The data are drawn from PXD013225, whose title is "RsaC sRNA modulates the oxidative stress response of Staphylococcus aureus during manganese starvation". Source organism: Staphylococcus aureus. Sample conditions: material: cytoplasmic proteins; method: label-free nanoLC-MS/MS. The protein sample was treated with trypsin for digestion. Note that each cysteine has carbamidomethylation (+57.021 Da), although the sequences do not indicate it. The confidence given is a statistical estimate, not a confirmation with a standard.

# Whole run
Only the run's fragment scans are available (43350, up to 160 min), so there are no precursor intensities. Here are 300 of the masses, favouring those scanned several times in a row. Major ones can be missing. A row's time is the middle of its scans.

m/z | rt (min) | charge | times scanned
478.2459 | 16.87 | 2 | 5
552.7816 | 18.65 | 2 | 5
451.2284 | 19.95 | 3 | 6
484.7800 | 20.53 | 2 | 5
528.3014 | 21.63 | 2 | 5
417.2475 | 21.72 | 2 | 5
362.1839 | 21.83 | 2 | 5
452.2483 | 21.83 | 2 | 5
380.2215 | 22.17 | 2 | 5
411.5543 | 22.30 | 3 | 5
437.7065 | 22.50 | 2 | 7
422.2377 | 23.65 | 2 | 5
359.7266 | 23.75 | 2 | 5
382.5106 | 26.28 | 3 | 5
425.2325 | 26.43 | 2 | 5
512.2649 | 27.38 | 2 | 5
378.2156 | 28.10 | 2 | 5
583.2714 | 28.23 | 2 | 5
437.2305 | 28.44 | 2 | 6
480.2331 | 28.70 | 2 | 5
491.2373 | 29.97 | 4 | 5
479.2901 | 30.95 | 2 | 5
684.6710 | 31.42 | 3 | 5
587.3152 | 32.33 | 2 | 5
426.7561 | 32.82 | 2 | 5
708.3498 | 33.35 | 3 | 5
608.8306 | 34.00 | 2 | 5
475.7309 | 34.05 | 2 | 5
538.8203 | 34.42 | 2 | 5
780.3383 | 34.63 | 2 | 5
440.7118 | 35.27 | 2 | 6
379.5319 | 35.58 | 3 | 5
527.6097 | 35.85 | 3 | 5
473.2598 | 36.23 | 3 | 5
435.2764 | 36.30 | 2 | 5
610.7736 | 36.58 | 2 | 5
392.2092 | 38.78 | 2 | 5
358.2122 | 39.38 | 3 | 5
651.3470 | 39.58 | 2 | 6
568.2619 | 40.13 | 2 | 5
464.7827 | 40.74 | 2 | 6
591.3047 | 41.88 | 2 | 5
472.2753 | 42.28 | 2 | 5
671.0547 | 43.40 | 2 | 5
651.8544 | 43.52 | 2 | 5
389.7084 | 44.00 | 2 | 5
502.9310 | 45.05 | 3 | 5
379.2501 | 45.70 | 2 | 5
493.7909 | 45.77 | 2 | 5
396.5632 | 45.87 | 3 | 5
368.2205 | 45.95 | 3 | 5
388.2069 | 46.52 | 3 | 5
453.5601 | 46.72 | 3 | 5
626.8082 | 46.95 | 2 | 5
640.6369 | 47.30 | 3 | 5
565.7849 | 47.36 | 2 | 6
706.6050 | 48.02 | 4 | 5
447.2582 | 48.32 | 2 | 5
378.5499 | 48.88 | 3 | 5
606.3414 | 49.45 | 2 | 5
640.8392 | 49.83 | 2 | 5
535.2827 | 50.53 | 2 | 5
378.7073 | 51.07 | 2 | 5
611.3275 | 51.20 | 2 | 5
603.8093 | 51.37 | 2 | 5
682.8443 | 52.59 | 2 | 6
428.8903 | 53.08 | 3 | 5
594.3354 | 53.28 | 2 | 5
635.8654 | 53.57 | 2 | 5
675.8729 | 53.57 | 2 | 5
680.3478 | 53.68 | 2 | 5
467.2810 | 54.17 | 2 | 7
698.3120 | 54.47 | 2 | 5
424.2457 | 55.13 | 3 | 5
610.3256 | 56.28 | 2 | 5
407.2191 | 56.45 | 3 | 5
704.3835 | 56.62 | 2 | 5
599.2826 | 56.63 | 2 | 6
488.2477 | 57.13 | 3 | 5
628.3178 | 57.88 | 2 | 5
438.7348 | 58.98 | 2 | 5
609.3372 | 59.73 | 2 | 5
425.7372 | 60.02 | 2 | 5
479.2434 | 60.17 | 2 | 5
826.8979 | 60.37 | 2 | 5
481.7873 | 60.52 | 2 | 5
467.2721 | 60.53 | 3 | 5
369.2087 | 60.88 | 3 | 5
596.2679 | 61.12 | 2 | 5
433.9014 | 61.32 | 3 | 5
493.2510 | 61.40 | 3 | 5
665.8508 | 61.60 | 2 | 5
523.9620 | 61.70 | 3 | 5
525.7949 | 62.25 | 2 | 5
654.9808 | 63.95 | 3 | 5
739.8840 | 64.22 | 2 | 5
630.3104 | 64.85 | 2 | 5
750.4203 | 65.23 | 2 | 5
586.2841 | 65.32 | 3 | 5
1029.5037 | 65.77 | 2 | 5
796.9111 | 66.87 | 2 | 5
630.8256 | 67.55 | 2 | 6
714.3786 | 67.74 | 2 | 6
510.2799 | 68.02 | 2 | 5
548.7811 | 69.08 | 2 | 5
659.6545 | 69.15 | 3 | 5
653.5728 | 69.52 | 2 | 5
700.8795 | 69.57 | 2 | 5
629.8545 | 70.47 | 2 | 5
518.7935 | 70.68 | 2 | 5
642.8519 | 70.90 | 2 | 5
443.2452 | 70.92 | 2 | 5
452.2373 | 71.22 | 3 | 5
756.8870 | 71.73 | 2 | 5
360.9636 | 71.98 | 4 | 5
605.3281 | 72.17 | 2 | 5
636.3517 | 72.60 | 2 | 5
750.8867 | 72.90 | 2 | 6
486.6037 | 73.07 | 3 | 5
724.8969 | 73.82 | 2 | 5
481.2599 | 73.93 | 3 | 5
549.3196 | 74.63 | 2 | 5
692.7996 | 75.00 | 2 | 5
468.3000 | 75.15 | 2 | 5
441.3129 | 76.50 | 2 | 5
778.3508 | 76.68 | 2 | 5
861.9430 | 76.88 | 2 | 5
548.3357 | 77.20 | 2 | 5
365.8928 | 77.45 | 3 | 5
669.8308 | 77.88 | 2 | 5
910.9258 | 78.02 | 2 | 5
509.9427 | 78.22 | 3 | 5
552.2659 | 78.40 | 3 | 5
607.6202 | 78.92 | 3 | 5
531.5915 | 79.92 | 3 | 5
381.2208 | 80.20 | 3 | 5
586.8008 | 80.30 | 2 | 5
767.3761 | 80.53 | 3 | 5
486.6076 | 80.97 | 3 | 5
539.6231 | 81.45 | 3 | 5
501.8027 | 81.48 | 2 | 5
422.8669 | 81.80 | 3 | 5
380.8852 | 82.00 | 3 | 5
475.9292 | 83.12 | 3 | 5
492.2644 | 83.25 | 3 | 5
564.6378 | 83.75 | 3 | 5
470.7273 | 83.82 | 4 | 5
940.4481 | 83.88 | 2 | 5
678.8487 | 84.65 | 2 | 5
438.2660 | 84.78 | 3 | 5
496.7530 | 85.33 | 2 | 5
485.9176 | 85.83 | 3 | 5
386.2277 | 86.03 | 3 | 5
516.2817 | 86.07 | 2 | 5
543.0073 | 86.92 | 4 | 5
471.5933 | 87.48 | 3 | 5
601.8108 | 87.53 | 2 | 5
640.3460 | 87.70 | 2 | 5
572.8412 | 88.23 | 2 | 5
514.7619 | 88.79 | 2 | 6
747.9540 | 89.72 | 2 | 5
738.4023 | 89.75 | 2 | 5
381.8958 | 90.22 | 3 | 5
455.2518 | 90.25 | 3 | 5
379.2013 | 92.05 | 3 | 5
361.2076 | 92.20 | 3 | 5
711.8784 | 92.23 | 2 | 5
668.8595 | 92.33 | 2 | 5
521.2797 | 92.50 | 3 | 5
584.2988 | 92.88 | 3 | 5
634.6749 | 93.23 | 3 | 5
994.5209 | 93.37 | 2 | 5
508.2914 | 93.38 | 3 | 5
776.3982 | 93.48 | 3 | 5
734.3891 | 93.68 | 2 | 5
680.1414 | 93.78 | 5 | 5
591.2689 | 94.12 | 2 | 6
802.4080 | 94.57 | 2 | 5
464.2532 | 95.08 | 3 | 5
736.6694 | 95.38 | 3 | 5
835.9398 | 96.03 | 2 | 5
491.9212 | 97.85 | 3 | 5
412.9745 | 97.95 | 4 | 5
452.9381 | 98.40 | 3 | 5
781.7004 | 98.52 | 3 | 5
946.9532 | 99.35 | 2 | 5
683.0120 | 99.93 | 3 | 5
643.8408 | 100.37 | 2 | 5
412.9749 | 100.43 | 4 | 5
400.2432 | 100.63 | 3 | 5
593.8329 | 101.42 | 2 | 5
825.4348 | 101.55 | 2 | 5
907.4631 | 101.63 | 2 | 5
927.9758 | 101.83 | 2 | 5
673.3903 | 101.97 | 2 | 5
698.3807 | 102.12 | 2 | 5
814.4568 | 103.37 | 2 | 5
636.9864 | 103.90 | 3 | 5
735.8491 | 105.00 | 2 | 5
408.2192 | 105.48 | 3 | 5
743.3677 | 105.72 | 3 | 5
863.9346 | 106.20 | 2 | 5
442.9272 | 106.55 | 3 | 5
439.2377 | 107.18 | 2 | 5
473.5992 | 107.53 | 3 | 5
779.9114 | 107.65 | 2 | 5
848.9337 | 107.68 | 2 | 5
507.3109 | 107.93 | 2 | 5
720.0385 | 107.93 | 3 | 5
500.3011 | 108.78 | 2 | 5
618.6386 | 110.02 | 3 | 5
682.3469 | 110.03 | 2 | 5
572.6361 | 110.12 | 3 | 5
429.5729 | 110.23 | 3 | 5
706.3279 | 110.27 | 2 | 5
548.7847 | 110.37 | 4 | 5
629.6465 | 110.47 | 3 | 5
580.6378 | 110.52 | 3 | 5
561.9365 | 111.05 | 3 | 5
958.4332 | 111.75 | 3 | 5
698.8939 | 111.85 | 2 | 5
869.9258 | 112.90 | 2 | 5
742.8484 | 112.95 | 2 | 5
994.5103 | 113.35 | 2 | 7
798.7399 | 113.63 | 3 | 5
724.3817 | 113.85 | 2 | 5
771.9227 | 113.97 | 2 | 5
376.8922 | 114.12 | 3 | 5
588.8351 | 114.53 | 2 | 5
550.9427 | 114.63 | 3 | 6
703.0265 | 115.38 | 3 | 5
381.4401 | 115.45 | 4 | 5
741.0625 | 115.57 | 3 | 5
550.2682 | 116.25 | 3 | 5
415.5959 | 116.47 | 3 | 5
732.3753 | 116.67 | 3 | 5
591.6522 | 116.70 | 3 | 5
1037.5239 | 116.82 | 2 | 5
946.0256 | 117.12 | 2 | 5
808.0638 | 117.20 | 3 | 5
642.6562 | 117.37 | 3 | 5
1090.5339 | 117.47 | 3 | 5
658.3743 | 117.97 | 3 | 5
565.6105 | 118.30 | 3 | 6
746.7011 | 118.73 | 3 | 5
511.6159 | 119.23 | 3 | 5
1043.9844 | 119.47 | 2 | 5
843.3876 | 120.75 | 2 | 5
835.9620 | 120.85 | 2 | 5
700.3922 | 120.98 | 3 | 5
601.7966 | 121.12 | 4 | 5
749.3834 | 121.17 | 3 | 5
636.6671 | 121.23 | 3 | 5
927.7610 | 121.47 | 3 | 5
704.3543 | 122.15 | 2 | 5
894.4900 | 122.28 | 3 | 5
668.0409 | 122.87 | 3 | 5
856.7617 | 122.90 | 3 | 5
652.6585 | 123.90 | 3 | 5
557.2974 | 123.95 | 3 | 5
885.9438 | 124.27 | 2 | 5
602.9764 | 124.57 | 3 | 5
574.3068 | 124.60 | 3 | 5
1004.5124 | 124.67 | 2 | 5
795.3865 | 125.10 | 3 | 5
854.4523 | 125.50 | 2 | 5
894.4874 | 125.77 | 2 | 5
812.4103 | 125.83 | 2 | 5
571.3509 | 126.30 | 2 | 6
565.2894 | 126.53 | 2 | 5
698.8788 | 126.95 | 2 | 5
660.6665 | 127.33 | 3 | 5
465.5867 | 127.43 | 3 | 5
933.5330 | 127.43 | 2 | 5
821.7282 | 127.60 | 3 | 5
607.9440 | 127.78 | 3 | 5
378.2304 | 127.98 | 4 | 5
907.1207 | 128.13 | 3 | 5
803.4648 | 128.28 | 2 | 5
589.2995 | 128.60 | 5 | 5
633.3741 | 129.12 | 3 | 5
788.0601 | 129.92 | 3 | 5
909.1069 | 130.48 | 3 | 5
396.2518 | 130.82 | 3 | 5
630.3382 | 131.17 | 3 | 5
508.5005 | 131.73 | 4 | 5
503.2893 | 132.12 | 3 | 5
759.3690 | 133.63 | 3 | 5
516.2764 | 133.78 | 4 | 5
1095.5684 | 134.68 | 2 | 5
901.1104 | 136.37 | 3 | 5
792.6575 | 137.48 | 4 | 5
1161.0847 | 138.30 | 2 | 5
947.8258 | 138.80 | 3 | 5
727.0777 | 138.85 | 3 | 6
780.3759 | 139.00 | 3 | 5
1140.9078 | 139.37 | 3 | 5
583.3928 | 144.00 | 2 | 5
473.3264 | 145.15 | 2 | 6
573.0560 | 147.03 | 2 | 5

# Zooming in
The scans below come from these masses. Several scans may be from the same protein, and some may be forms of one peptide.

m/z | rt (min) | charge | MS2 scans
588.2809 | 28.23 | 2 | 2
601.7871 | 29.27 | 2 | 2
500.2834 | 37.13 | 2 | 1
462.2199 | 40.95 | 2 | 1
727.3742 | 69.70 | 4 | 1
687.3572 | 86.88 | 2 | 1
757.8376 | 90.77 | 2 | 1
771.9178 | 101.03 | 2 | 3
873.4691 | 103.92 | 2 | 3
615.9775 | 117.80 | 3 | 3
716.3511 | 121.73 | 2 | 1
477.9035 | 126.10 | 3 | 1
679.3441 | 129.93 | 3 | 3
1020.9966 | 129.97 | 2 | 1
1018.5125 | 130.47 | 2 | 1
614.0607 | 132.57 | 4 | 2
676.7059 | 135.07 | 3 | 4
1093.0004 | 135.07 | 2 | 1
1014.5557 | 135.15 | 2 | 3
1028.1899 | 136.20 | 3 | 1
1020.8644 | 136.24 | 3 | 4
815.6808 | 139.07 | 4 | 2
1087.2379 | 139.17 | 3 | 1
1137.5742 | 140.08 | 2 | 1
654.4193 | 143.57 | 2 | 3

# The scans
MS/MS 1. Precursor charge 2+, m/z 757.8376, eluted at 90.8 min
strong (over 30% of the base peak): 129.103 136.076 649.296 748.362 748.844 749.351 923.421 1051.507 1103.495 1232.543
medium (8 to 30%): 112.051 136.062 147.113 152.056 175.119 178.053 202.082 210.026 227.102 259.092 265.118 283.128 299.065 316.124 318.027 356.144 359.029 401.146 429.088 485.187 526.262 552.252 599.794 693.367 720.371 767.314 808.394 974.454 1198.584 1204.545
Explained peaks: y2 +YT 283.13 | y6 767.31 | b5 649.30 | b6 +V 748.36 | b8 +PE 974.45 | b9 +E 1103.50 | b9++ 552.25 | b10 +E 1232.54 | y2-H2O 265.12 | a6 720.37 | a10 1204.55 | int PE 227.10 | int EE 259.09 | int PEE 356.14 | int PEEE 485.19 | immonium Y 136.08
Assignment: SFREEVPEEEYT
ID confidence: 85%
Other possibilities: other (confidence 15%)
Protein: Pyruvate dehydrogenase E1 component subunit beta (pdhB, P0A0A3)

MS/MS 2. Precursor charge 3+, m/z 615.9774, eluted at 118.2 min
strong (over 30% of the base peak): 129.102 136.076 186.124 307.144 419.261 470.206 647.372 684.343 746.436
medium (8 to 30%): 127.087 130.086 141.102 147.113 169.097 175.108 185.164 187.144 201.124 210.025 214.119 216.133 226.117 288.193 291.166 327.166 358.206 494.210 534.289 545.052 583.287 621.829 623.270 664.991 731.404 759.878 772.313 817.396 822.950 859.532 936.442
Explained peaks: y1 +K 147.11 | y3 +GS 291.17 | y4 +K 419.26 | y5 +D 534.29 | y6 +I 647.37 | y7 +V 746.44 | y8 +I 859.53 | b6 772.31 | y1-H2O 129.10 | y1-NH3 130.09 | y2-H2O 216.13
Assignment: NPDQWMNTIVIDKGSK
ID confidence: 99%
Protein: Cell shape-determining protein MreC (D7URR5)

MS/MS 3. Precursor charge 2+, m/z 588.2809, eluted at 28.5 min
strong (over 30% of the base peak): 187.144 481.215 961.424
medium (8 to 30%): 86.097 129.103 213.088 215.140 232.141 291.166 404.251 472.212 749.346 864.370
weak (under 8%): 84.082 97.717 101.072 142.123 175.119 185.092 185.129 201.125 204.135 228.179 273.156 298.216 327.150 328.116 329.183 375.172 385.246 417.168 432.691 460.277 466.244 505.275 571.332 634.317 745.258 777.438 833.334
Explained peaks: y4 505.28 | y5 +E 634.32 | y6 +D 749.35 | y6++ 375.17 | y7 +D 864.37 | y7++ 432.69 | y8 +P 961.42 | y8++ 481.22 | b2 +TI 215.14 | y1-H2O 129.10 | y8-H2O++ 472.21 | a2 187.14 | int PD-CO 185.09 | int PD 213.09 | int PDD 328.12 | immonium K-NH3 84.08 | immonium L/I 86.10
Assignment: TIPDDESRDK
ID confidence: 99%
Protein: Cell shape-determining protein MreC (D7URR5)

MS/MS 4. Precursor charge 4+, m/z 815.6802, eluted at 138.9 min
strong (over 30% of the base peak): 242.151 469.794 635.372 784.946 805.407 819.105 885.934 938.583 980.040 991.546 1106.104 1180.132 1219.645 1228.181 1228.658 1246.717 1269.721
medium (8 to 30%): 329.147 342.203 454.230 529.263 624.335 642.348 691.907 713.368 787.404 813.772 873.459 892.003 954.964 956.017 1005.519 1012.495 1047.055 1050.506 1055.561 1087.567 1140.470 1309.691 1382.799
Explained peaks: y11 1269.72 | y11++ 635.37 | y12 +L 1382.80 | y12++ 691.91 | y13++ +W 784.95 | y16++ +ENV 956.02 | y17++ +A 991.55 | y18++ +Q 1055.56 | y19++ +T 1106.10 | y21+++ +PF 819.11 | y22++ +Y 1309.69 | y22+++ 873.46 | b3 +VAA 242.15 | b6 +ADT 529.26 | b7 +I 642.35 | b8 +Y 805.41 | y18-NH3++ 1047.06 | y21-NH3++ 1219.65 | b7-H2O 624.34 | b8-H2O 787.40 | int QAE 329.15 | int DII 342.20
Assignment: VAAADTIYPFTQAENVWLPNKNDIIEKAK
ID confidence: 90%
Protein: Pyruvate dehydrogenase E1 component subunit beta (pdhB, P0A0A3)

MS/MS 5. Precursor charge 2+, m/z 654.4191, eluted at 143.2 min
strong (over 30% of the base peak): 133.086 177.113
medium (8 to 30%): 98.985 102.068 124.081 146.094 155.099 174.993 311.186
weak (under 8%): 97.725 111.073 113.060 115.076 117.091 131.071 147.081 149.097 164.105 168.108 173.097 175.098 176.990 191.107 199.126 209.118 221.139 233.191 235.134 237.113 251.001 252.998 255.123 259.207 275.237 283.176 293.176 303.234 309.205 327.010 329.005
Explained peaks: -
Assignment: unidentified

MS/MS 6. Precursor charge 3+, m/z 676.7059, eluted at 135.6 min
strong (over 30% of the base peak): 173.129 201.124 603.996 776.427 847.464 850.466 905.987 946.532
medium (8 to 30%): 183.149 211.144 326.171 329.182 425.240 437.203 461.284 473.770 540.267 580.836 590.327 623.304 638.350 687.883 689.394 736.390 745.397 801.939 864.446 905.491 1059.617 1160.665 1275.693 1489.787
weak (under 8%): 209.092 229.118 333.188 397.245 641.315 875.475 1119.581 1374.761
Explained peaks: y3 +TGR 333.19 | y4 +K 461.28 | y5 +E 590.33 | y6 +V 689.39 | y7 +S 776.43 | y8 +A 847.46 | y9 +V 946.53 | y9++ 473.77 | y10 +I 1059.62 | y11 +T 1160.67 | y11++ 580.84 | y12 +D 1275.69 | y12++ 638.35 | y13 +V 1374.76 | y13++ 687.88 | y14 +D 1489.79 | y14++ 745.40 | y15++ +I 801.94 | y16++ +P 850.47 | b2 +TV 201.12 | b3 +Q 329.18 | y17-H2O++ 905.49 | y17-NH3++ 905.99 | b7-NH3 736.39 | a2 173.13 | int PI-CO 183.15 | int PI 211.14 | int ID 229.12 | int PID 326.17 | int PIDV 425.24 | int PIDVD 540.27 | int PIDVDT 641.32
Assignment: TVQPIDVDTIVASVEKTGR
ID confidence: 99%
Protein: Pyruvate dehydrogenase E1 component subunit beta (pdhB, P0A0A3)

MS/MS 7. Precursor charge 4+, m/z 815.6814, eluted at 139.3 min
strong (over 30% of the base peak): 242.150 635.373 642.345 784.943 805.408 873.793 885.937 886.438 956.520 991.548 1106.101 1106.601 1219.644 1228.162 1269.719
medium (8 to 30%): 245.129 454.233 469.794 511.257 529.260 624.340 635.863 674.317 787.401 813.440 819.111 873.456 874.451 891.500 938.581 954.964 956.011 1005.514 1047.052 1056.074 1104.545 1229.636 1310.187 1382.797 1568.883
The same precursor as scan 4 and at about the same time. Recurring here: that scan's y11++, y12, y13++, y16++, y17++, y19++, y21+++ and y22+++.
Explained peaks: y11 1269.72 | y11++ 635.37 | y12 +L 1382.80 | y13 +W 1568.88 | y13++ 784.94 | y15++ +NV 891.50 | y16++ +E 956.01 | y17++ +A 991.55 | y19++ +TQ 1106.10 | y21++ +PF 1228.16 | y21+++ 819.11 | y22+++ +Y 873.46 | b3 +VAA 242.15 | b6 +ADT 529.26 | b7 +I 642.35 | b8 +Y 805.41 | y18-NH3++ 1047.05 | y21-NH3++ 1219.64 | b6-H2O 511.26 | b7-H2O 624.34 | b8-H2O 787.40 | int PF 245.13 | int PFTQAE 674.32 | y22+++ isotope 873.79 | y16++ isotope 956.52 | y19++ isotope 1106.60
Assignment: VAAADTIYPFTQAENVWLPNKNDIIEKAK
ID confidence: 90%
Protein: Pyruvate dehydrogenase E1 component subunit beta (pdhB, P0A0A3)

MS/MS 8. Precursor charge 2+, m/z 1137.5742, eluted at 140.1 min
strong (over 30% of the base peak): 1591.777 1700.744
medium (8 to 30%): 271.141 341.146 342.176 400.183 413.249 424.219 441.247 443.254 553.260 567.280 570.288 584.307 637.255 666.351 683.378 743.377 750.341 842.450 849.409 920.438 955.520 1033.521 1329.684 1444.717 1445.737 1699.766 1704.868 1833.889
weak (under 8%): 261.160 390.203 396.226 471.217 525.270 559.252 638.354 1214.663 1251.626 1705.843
Explained peaks: y5 637.26 | y6 +L 750.34 | y7 +V 849.41 | y8 +A 920.44 | y9 +L 1033.52 | y11 +AF 1251.63 | y14 +PQD 1591.78 | y15 +I 1704.87 | y16 +E 1833.89 | b4 342.18 | b5 +V 441.25 | b6 +E 570.29 | b7 +I 683.38 | b5-NH3 424.22 | b6-NH3 553.26 | b7-NH3 666.35 | int FL 261.16 | int VGN 271.14 | int PQD 341.15 | int GNVE 400.18 | int PQDAF 559.25
Assignment: AVGNVEIPQDAFLAVLKMDDE
ID confidence: 99%
Protein: Elongation factor 4 (lepA, P65271)

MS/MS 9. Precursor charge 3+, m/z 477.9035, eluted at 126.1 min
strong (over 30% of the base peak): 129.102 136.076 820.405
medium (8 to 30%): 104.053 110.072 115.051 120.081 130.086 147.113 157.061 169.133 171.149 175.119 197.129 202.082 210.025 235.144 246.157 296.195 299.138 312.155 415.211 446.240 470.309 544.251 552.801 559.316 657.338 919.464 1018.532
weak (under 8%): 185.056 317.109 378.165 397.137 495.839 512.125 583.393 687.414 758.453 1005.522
Explained peaks: y1 +K 147.11 | y3 +HM 415.21 | y4 +E 544.25 | y5 +L 657.34 | y6 +Y 820.41 | y7 +V 919.46 | y8 +V 1018.53 | b2 +SN 202.08 | b3 +D 317.11 | y1-H2O 129.10 | y1-NH3 130.09 | b2-NH3 185.06 | b4-NH3 397.14 | int PV-CO 169.13 | int PV 197.13 | int PVV 296.20 | int DPV 312.16 | immonium M 104.05 | immonium H 110.07 | immonium Y 136.08
Assignment: SNDPVVYLEHMK
ID confidence: 99%
Protein: Pyruvate dehydrogenase E1 component subunit beta (pdhB, P0A0A3)

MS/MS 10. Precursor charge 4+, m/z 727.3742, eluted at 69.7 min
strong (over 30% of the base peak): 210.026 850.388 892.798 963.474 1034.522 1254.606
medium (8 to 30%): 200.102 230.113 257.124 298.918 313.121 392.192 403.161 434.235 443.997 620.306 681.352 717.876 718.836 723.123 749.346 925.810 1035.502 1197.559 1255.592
Explained peaks: -
Assignment: unidentified
Several fragments fit a peptide of similar m/z: AQGYAITEADASTR (2+, m/z 727.35): b2 200.10 | b3 257.12 | y4 434.24 | y7 749.35 | y8 850.39 | y9 963.47

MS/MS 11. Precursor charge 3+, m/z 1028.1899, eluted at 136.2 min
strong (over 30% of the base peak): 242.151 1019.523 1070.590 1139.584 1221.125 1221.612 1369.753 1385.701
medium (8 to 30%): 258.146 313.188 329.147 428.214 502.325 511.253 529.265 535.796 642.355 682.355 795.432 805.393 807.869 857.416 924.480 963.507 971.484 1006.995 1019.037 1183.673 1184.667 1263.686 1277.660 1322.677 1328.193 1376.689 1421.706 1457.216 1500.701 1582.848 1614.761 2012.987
Explained peaks: y4 502.33 | y9 1070.59 | y9++ 535.80 | y10 +L 1183.67 | y11 +W 1369.75 | y13 +NV 1582.85 | y19++ 1139.58 | y20++ +Y 1221.13 | y21++ +I 1277.66 | y22++ +T 1328.19 | y23++ +D 1385.70 | y25+++ +AA 971.48 | b3 +VAA 242.15 | b4 +A 313.19 | b5 +D 428.21 | b6 +T 529.27 | b7 +I 642.36 | b14 1500.70 | b15 +N 1614.76 | b18 +VWL 2012.99 | y2-H2O 258.15 | y23-H2O++ 1376.69 | b6-H2O 511.25 | int AAAD 329.15 | int PNKNDI 682.36 | y10 isotope 1184.67
Assignment: VAAADTIYPFTQAENVWLPNKNDIIEK with a sodium ion in place of a proton (+21.982 Da); the site is not settled
ID confidence: 40%
Other possibilities: other (confidence 60%)
Protein: Pyruvate dehydrogenase E1 component subunit beta (pdhB, P0A0A3), if the peptide is right

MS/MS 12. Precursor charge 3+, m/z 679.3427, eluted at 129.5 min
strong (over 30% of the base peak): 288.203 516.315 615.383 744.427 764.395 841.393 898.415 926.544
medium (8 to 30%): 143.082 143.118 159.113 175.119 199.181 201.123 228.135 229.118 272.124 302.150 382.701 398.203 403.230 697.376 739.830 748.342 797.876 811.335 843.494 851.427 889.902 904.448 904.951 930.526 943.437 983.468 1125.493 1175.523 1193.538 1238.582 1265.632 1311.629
Explained peaks: y1 +R 175.12 | y2 +L 288.20 | y3 +D 403.23 | y4 +I 516.32 | y5 +V 615.38 | y6 +E 744.43 | y7 +V 843.49 | y8 +S 930.53 | y11 +DGY 1265.63 | y12++ +K 697.38 | b2 +AA 143.08 | b3 +E 272.12 | b9 943.44 | b11 +YS 1193.54 | b11-H2O 1175.52 | int VE-CO 201.12 | int VE 229.12
Assignment: AAEELEKDGYSVEVIDLR
ID confidence: 99%
Protein: Pyruvate dehydrogenase E1 component subunit beta (pdhB, P0A0A3)

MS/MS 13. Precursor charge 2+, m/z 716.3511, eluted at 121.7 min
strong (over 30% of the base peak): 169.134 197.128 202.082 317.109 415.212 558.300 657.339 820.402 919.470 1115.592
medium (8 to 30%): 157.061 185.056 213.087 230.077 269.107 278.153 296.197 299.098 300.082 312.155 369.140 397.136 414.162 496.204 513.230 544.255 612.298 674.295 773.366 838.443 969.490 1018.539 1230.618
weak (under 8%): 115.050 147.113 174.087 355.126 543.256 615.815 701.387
Same neutral mass as scan 9, at another charge, but 4 min earlier. Shared peaks include that scan's b3, y1, y3, y4, y5, y6, y7 and y8.
Explained peaks: y1 +K 147.11 | y2 +M 278.15 | y3 +H 415.21 | y4 +E 544.26 | y5 +L 657.34 | y6 +Y 820.40 | y7 +V 919.47 | y8 +V 1018.54 | y9 +P 1115.59 | y9++ 558.30 | y10 +D 1230.62 | y10++ 615.82 | b2 +SN 202.08 | b3 +D 317.11 | b4 +P 414.16 | b5 +V 513.23 | b6 +V 612.30 | b2-NH3 185.06 | b3-H2O 299.10 | b3-NH3 300.08 | b4-NH3 397.14 | b5-NH3 496.20 | a2 174.09 | int PV-CO 169.13 | int PV 197.13 | int DP 213.09 | int ND 230.08 | int HM 269.11 | int PVV 296.20 | int DPV 312.16 | int YLEH 543.26 | int PVVYLE 701.39
Assignment: SNDPVVYLEHMK
ID confidence: 99%
Protein: Pyruvate dehydrogenase E1 component subunit beta (pdhB, P0A0A3)

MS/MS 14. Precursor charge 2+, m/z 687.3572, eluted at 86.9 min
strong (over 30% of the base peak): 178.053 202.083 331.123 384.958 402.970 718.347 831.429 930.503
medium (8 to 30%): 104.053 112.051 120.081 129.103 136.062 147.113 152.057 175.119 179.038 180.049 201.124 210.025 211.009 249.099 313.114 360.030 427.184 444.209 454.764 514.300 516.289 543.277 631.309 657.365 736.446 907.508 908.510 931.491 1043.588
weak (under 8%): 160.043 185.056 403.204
Explained peaks: y1 +R 175.12 | y3 +NN 403.20 | y4 +I 516.29 | y5 +D 631.31 | y6 +S 718.35 | y7 +I 831.43 | y8 +V 930.50 | y9 +L 1043.59 | b2 +NS 202.08 | b3 +E 331.12 | b4 +L 444.21 | b5 +V 543.28 | b2-NH3 185.06 | b3-H2O 313.11 | b4-NH3 427.18 | int IS 201.12
Assignment: NSELVISDINNR
ID confidence: 99%
Protein: Cell shape-determining protein MreC (D7URR5)

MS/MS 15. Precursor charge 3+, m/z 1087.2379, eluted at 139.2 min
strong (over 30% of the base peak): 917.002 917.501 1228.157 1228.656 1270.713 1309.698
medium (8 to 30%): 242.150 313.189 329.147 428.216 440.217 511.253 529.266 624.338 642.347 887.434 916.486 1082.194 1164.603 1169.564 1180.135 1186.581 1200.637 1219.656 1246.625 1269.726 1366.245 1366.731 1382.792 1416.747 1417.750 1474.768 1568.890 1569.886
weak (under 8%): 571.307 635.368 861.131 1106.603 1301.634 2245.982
Same neutral mass as scan 4, at another charge and at about the same time. The peaks in common include scan 4's b3, b6, b7, y11, y11++, y12 and y22++.
Explained peaks: y11 1269.73 | y11++ 635.37 | y12 +L 1382.79 | y13 +W 1568.89 | y21++ 1228.16 | y22++ +Y 1309.70 | y23++ +I 1366.25 | y24++ +T 1416.75 | b3 +VAA 242.15 | b4 +A 313.19 | b5 +D 428.22 | b6 +T 529.27 | b7 +I 642.35 | y21-NH3++ 1219.66 | b6-H2O 511.25 | b7-H2O 624.34 | int QAE 329.15 | y21++ isotope 1228.66 | y13 isotope 1569.89
Assignment: VAAADTIYPFTQAENVWLPNKNDIIEKAK
ID confidence: 90%
Protein: Pyruvate dehydrogenase E1 component subunit beta (pdhB, P0A0A3)

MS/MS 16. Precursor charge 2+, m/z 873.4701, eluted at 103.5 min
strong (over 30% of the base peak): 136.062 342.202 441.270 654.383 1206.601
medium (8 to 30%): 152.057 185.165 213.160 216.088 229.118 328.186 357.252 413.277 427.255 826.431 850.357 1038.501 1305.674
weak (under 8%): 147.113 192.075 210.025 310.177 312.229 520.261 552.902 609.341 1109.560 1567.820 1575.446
Explained peaks: y1 +K 147.11 | y3 +PL 357.25 | y6 +PEA 654.38 | y8 +GD 826.43 | y10 +PD 1038.50 | y12 +PA 1206.60 | y13 +V 1305.67 | b2 +IV 213.16 | b3 +E 342.20 | b4 +V 441.27 | a2 185.17 | a4 413.28 | int VE 229.12 | int VEV-H2O 310.18 | int VEV 328.19 | int VEVV 427.26
Assignment: IVEVVPAPDGDPEAPLK
ID confidence: 99%
Protein: Elongation factor 4 (lepA, P65271)

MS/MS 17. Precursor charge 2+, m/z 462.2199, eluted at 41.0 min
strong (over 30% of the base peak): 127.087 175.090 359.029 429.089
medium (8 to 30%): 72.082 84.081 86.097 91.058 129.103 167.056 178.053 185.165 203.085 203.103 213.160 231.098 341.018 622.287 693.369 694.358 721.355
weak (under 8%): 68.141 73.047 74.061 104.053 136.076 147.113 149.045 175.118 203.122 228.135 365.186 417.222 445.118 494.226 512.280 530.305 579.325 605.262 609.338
Explained peaks: y1 +K 147.11 | y3 +SM 365.19 | y4 +E 494.23 | y5 +Q 622.29 | y6 +V 721.36 | b2 +AM 203.09 | y1-H2O 129.10 | y5-NH3 605.26 | a2 175.09 | immonium V 72.08 | immonium K-NH3 84.08 | immonium M 104.05
Assignment: AMVQESMK
ID confidence: 99%
Protein: Pyruvate dehydrogenase E1 component subunit beta (pdhB, P0A0A3)

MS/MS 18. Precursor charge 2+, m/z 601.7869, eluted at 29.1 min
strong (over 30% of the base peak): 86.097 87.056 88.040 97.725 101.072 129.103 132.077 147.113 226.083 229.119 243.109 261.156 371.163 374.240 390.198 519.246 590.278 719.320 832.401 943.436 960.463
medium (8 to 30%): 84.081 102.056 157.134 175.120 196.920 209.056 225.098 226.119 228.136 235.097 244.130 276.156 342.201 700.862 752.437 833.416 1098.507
Explained peaks: y1 +K 147.11 | y2 +E 276.16 | y3 +N 390.20 | y4 +E 519.25 | y5 +A 590.28 | y6 +E 719.32 | y7 +L 832.40 | y8 +Q 960.46 | b2 +NQ 243.11 | b3 +Q 371.16 | y1-H2O 129.10 | y8-NH3 943.44 | b2-H2O 225.10 | b2-NH3 226.08 | a1 87.06 | immonium K-NH3 84.08 | immonium L/I 86.10 | immonium Q 101.07 | immonium E 102.06
Assignment: NQQLEAENEK
ID confidence: 99%
Protein: Cell shape-determining protein MreC (D7URR5)

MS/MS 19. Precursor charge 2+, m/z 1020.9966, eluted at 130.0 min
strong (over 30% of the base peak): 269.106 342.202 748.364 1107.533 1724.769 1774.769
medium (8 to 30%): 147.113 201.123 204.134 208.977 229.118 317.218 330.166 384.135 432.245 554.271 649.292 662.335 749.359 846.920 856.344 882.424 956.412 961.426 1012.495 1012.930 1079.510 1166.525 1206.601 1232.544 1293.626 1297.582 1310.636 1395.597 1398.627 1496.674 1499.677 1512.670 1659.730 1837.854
Against scan 1, this peptide measures about 526.32 Da heavier. Recurring here: scan 1's b5, b6 and b10. Moved by the same mass: that scan's y6 to 1293.63 (y11 here).
Explained peaks: y1 +K 147.11 | y2 +G 204.13 | y3 +I 317.22 | y4 +D 432.25 | y11 1293.63 | b5 649.29 | b6 +V 748.36 | b10 1232.54 | b11 +Y 1395.60 | b12 +T 1496.67 | b14 +ID 1724.77 | b15 +I 1837.85 | int TID 330.17 | int IDI 342.20
Assignment: SFREEVPEEEYTIDIGK
ID confidence: 99%
Protein: Pyruvate dehydrogenase E1 component subunit beta (pdhB, P0A0A3)
Probable co-eluting peptide: MHDFNTMSTEMSEDVIR (2+, m/z 1021.94): b2 269.11 | b3 384.14 | y9 1079.51 | y11 1297.58 | y12 1398.63 | y13 1512.67 | y14 1659.73 | y15 1774.77

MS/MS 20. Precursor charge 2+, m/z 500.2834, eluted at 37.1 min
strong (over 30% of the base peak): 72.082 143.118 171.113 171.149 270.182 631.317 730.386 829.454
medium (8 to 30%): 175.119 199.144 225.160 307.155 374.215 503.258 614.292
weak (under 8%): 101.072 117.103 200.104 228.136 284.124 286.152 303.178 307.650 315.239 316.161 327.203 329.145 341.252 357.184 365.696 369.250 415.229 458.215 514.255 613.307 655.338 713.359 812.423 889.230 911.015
Explained peaks: y1 +R 175.12 | y2 +Q 303.18 | y3 +A 374.22 | y4 +E 503.26 | y5 +Q 631.32 | y5++ 316.16 | y6 +V 730.39 | y6++ 365.70 | y7 +V 829.45 | y7++ 415.23 | b2 +AV 171.11 | b3 +V 270.18 | b4 +V 369.25 | y2-NH3 286.15 | y5-H2O 613.31 | y5-NH3 614.29 | y5-H2O++ 307.16 | y5-NH3++ 307.65 | y6-NH3 713.36 | y7-NH3 812.42 | a2 143.12 | int VV-CO 171.15 | int VV 199.14 | int AQ 200.10 | int VQ 228.14 | int VVQ 327.20 | int QEA 329.15 | immonium V 72.08 | immonium Q 101.07
Assignment: AVVVQEAQR
ID confidence: 99%
Protein: Pyruvate dehydrogenase E1 component subunit beta (pdhB, P0A0A3)

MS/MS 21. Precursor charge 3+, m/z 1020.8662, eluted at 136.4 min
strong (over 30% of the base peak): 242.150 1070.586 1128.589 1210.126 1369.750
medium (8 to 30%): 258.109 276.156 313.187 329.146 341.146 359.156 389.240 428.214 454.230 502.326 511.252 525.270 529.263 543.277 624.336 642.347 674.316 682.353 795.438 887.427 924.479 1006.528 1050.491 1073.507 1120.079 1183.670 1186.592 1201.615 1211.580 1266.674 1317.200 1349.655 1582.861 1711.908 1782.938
Against scan 4, this peptide measures about 199.11 Da lighter. Recurring here: scan 4's b3, b6 and b7. Shifted by that mass, divided by the ion's charge: that scan's y11 to 1070.59 (y9 here), y12 to 1183.67 (y10 here), y19++ to 1006.53 (y17++ here), y22++ to 1210.13 (y20++ here).
Explained peaks: y2 +EK 276.16 | y3 +I 389.24 | y4 +I 502.33 | y9 1070.59 | y10 +L 1183.67 | y11 +W 1369.75 | y13 +NV 1582.86 | y14 +E 1711.91 | y15 +A 1782.94 | y17++ +TQ 1006.53 | y19++ +PF 1128.59 | y20++ +Y 1210.13 | y21++ +I 1266.67 | b3 +VAA 242.15 | b4 +A 313.19 | b5 +D 428.21 | b6 +T 529.26 | b7 +I 642.35 | y19-NH3++ 1120.08 | y20-NH3++ 1201.62 | b6-H2O 511.25 | b7-H2O 624.34 | int AAD 258.11 | int QAE 329.15 | int AADT 359.16 | int PFTQAE 674.32 | int PNKNDI 682.35
Assignment: VAAADTIYPFTQAENVWLPNKNDIIEK
ID confidence: 99%
Protein: Pyruvate dehydrogenase E1 component subunit beta (pdhB, P0A0A3)

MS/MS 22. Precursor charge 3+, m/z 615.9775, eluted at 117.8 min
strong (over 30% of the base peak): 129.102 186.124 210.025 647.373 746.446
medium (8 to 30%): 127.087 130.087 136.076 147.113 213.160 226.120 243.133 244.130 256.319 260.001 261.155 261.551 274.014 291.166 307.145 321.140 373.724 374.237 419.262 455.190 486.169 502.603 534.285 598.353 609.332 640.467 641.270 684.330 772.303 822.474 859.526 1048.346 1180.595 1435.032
The same precursor as scan 2 and at about the same time. The peaks in common include scan 2's b6, y1, y3, y4, y5, y6, y7 and y8.
Explained peaks: y1 +K 147.11 | y3 +GS 291.17 | y4 +K 419.26 | y5 +D 534.29 | y6 +I 647.37 | y7 +V 746.45 | y7++ 373.72 | y8 +I 859.53 | b4 455.19 | b5 +W 641.27 | b6 +M 772.30 | y1-H2O 129.10 | y1-NH3 130.09
Assignment: NPDQWMNTIVIDKGSK
ID confidence: 99%
Protein: Cell shape-determining protein MreC (D7URR5)

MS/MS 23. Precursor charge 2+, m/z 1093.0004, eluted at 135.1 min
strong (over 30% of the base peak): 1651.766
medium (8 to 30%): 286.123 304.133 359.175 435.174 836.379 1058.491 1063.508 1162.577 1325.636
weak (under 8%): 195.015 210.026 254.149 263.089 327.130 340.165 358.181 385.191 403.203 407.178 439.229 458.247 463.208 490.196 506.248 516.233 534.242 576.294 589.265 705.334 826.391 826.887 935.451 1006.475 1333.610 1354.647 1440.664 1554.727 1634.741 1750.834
Explained peaks: y3 +CQR 463.21 | y4 +L 576.29 | y5 +E 705.33 | y6 +M 836.38 | y7 +V 935.45 | y8 +A 1006.48 | y9 +G 1063.51 | y10 +V 1162.58 | y11 +Y 1325.64 | y12 +D 1440.66 | y13 +N 1554.73 | y14 +P 1651.77 | y14++ 826.39 | y15 +V 1750.83 | b3 +ATM 304.13 | b4 +M 435.17 | b5 +V 534.24 | y14-NH3 1634.74 | b3-H2O 286.12 | b5-H2O 516.23 | a4 407.18 | a5 506.25 | int MM 263.09 | int PND 327.13 | int GAVM 359.18 | int PNDY 490.20 | int PNDYV 589.27 | y14++ isotope 826.89
Assignment: ATMMVPNDYVGAVMELCQR
ID confidence: 99%
Protein: Elongation factor 4 (lepA, P65271)

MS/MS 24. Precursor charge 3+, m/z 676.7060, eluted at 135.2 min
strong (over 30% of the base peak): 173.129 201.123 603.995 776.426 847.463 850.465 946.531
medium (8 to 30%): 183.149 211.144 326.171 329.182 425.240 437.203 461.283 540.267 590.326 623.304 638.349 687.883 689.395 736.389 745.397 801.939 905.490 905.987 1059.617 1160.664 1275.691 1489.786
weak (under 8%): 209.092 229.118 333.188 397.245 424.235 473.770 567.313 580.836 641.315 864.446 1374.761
Same precursor as scan 6 and at about the same time. Recurring here: scan 6's y12, y12++, y13, y13++, y14, y14++, y15++ and y16++.
Explained peaks: y3 +TGR 333.19 | y4 +K 461.28 | y5 +E 590.33 | y6 +V 689.40 | y7 +S 776.43 | y8 +A 847.46 | y8++ 424.24 | y9 +V 946.53 | y9++ 473.77 | y10 +I 1059.62 | y11 +T 1160.66 | y11++ 580.84 | y12 +D 1275.69 | y12++ 638.35 | y13 +V 1374.76 | y13++ 687.88 | y14 +D 1489.79 | y14++ 745.40 | y15++ +I 801.94 | y16++ +P 850.47 | y16+++ 567.31 | b2 +TV 201.12 | b3 +Q 329.18 | y17-H2O++ 905.49 | y17-NH3++ 905.99 | b7-NH3 736.39 | a2 173.13 | int PI-CO 183.15 | int PI 211.14 | int ID 229.12 | int PID 326.17 | int PIDV 425.24 | int PIDVD 540.27 | int PIDVDT 641.32
Assignment: TVQPIDVDTIVASVEKTGR
ID confidence: 99%
Protein: Pyruvate dehydrogenase E1 component subunit beta (pdhB, P0A0A3)

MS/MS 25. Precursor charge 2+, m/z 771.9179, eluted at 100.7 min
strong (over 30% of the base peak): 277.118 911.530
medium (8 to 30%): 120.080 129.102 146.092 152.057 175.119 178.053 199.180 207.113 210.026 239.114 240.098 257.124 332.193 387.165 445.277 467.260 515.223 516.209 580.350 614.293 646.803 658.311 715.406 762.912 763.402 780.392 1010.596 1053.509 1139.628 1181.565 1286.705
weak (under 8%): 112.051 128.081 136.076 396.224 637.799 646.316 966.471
Explained peaks: y3 +GQK 332.19 | y4 +I 445.28 | y7 +QAA 715.41 | y9 +PV 911.53 | y10 +V 1010.60 | y11 +E 1139.63 | y12 +F 1286.71 | b2 +QQ 257.12 | y1-H2O 129.10 | b2-H2O 239.11 | b2-NH3 240.10 | b3-NH3 387.17 | b4-H2O 515.22 | b4-NH3 516.21 | b5-H2O 614.29 | p-H2O++ 762.91 | p-NH3++ 763.40 | int FE 277.12 | int PVQA 396.22 | int PVQAA 467.26 | immonium F 120.08
Assignment: QQFEVPVQAAIGQK
ID confidence: 99%
Protein: Elongation factor 4 (lepA, P65271)

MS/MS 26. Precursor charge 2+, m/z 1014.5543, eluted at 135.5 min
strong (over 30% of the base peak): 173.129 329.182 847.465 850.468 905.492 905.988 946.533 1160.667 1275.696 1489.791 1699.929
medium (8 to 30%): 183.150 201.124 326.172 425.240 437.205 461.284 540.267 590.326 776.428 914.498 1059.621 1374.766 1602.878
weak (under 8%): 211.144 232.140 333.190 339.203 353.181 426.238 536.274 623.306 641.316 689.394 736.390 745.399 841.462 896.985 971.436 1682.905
The same neutral mass as scan 6, at another charge and at about the same time. Recurring here: scan 6's y9, y10, y11, y12, y13, y14, y14++ and y16++.
Explained peaks: y2 +GR 232.14 | y3 +T 333.19 | y4 +K 461.28 | y5 +E 590.33 | y6 +V 689.39 | y7 +S 776.43 | y8 +A 847.47 | y9 +V 946.53 | y10 +I 1059.62 | y11 +T 1160.67 | y12 +D 1275.70 | y13 +V 1374.77 | y14 +D 1489.79 | y14++ 745.40 | y15 +I 1602.88 | y16 +P 1699.93 | y16++ 850.47 | y17++ +Q 914.50 | b2 +TV 201.12 | b3 +Q 329.18 | b4 +P 426.24 | y16-NH3 1682.91 | y16-H2O++ 841.46 | y17-H2O++ 905.49 | y17-NH3++ 905.99 | b7-NH3 736.39 | a2 173.13 | int PI-CO 183.15 | int PI 211.14 | int PID 326.17 | int QPI 339.20 | int PIDV 425.24 | int PIDVD 540.27 | int PIDVDT 641.32
Assignment: TVQPIDVDTIVASVEKTGR
ID confidence: 99%
Protein: Pyruvate dehydrogenase E1 component subunit beta (pdhB, P0A0A3)

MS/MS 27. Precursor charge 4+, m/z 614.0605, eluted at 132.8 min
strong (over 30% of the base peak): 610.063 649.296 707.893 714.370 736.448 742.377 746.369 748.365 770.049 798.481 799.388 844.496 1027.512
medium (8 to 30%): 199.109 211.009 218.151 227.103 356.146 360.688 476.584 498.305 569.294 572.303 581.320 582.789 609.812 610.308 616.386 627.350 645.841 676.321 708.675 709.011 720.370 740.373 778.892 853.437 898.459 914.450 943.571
Compared with scan 19, the neutral mass is about 412.23 Da heavier. Recurring here: scan 19's b5 and b6. Shifted by that mass: scan 19's y4 to 844.50 (y8 here).
Explained peaks: y6 616.39 | y8 +DI 844.50 | y15++ 853.44 | y15+++ 569.29 | b5 649.30 | b6 +V 748.37 | a6 720.37 | p-NH3++++ 609.81 | int PEE 356.15 | p-NH3++++ isotope 610.06 | p-NH3++++ 2nd isotope 610.31
Assignment: SFREEVPEEEYTIDIGKANVK
ID confidence: 90%
Protein: Pyruvate dehydrogenase E1 component subunit beta (pdhB, P0A0A3)

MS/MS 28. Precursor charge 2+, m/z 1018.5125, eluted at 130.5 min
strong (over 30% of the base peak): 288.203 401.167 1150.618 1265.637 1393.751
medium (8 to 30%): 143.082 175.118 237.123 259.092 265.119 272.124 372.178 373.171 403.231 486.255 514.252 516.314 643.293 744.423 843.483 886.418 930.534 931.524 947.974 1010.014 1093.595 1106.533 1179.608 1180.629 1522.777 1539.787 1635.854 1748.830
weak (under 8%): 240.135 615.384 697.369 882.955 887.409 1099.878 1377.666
Same neutral mass as scan 12, in a different charge state. Shared peaks include that scan's y3, y4, y5, y6, y7, y8, y11 and y12++.
Explained peaks: y1 +R 175.12 | y2 +L 288.20 | y3 +D 403.23 | y4 +I 516.31 | y5 +V 615.38 | y6 +E 744.42 | y7 +V 843.48 | y8 +S 930.53 | y9 +Y 1093.60 | y10 +G 1150.62 | y11 +D 1265.64 | y12 +K 1393.75 | y12++ 697.37 | y13 +E 1522.78 | y14 +L 1635.85 | y15++ +E 882.96 | b2 +AA 143.08 | b3 +E 272.12 | b4 +E 401.17 | b5 +L 514.25 | b6 +E 643.29 | b8 +KD 886.42 | b16 1748.83 | a4 373.17 | a5 486.26 | p-NH3++ 1010.01 | int EE 259.09 | int EEL 372.18
Assignment: AAEELEKDGYSVEVIDLR
ID confidence: 99%
Protein: Pyruvate dehydrogenase E1 component subunit beta (pdhB, P0A0A3)

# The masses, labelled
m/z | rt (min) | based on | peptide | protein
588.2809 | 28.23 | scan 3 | TIPDDESRDK | Cell shape-determining protein MreC (D7URR5)
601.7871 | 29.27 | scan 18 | NQQLEAENEK | Cell shape-determining protein MreC (D7URR5)
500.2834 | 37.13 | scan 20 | AVVVQEAQR | pdhB
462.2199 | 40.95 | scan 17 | AMVQESMK | pdhB
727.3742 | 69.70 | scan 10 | no label | -
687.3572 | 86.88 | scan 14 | NSELVISDINNR | Cell shape-determining protein MreC (D7URR5)
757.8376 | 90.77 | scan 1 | SFREEVPEEEYT | pdhB
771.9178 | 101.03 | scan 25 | QQFEVPVQAAIGQK | lepA
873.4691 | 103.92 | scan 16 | IVEVVPAPDGDPEAPLK | lepA
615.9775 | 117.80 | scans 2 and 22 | NPDQWMNTIVIDKGSK | Cell shape-determining protein MreC (D7URR5)
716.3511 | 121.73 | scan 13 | SNDPVVYLEHMK | pdhB
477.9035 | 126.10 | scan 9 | SNDPVVYLEHMK | pdhB
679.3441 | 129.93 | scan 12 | AAEELEKDGYSVEVIDLR | pdhB
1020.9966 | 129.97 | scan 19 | SFREEVPEEEYTIDIGK | pdhB
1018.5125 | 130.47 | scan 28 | AAEELEKDGYSVEVIDLR | pdhB
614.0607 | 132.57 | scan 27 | SFREEVPEEEYTIDIGKANVK | pdhB
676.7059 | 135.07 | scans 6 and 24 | TVQPIDVDTIVASVEKTGR | pdhB
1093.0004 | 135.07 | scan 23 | ATMMVPNDYVGAVMELCQR | lepA
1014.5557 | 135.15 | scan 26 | TVQPIDVDTIVASVEKTGR | pdhB
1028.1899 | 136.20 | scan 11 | VAAADTIYPFTQAENVWLPNKNDIIEK plus a sodium ion in place of a proton (+21.982 Da), site not determined (only a guess) | pdhB, if the peptide is right
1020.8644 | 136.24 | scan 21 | VAAADTIYPFTQAENVWLPNKNDIIEK | pdhB
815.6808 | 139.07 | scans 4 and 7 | VAAADTIYPFTQAENVWLPNKNDIIEKAK | pdhB
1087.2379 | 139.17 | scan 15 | VAAADTIYPFTQAENVWLPNKNDIIEKAK | pdhB
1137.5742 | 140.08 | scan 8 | AVGNVEIPQDAFLAVLKMDDE | lepA
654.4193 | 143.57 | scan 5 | no label | -

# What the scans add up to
- Scans 1, 4, 6, 7, 9, 12, 13, 15, 17, 19, 20, 21, 24, 26, 27 and 28: 10 peptides of Pyruvate dehydrogenase E1 component subunit beta (pdhB, P0A0A3). These scans cover residues 164-175, 179-199, 212-265 and 292-320 of its 325 residues. Scan 11 may belong here too.
- Scans 2, 3, 14, 18 and 22: 4 peptides of Cell shape-determining protein MreC (D7URR5). These scans cover residues 88-97, 121-136, 199-210 and 274-283 of its 283 residues.
- Scans 8, 16, 23 and 25: 4 peptides of Elongation factor 4 (lepA, P65271). These scans cover residues 185-201, 415-433, 532-545 and 587-607 of its 607 residues.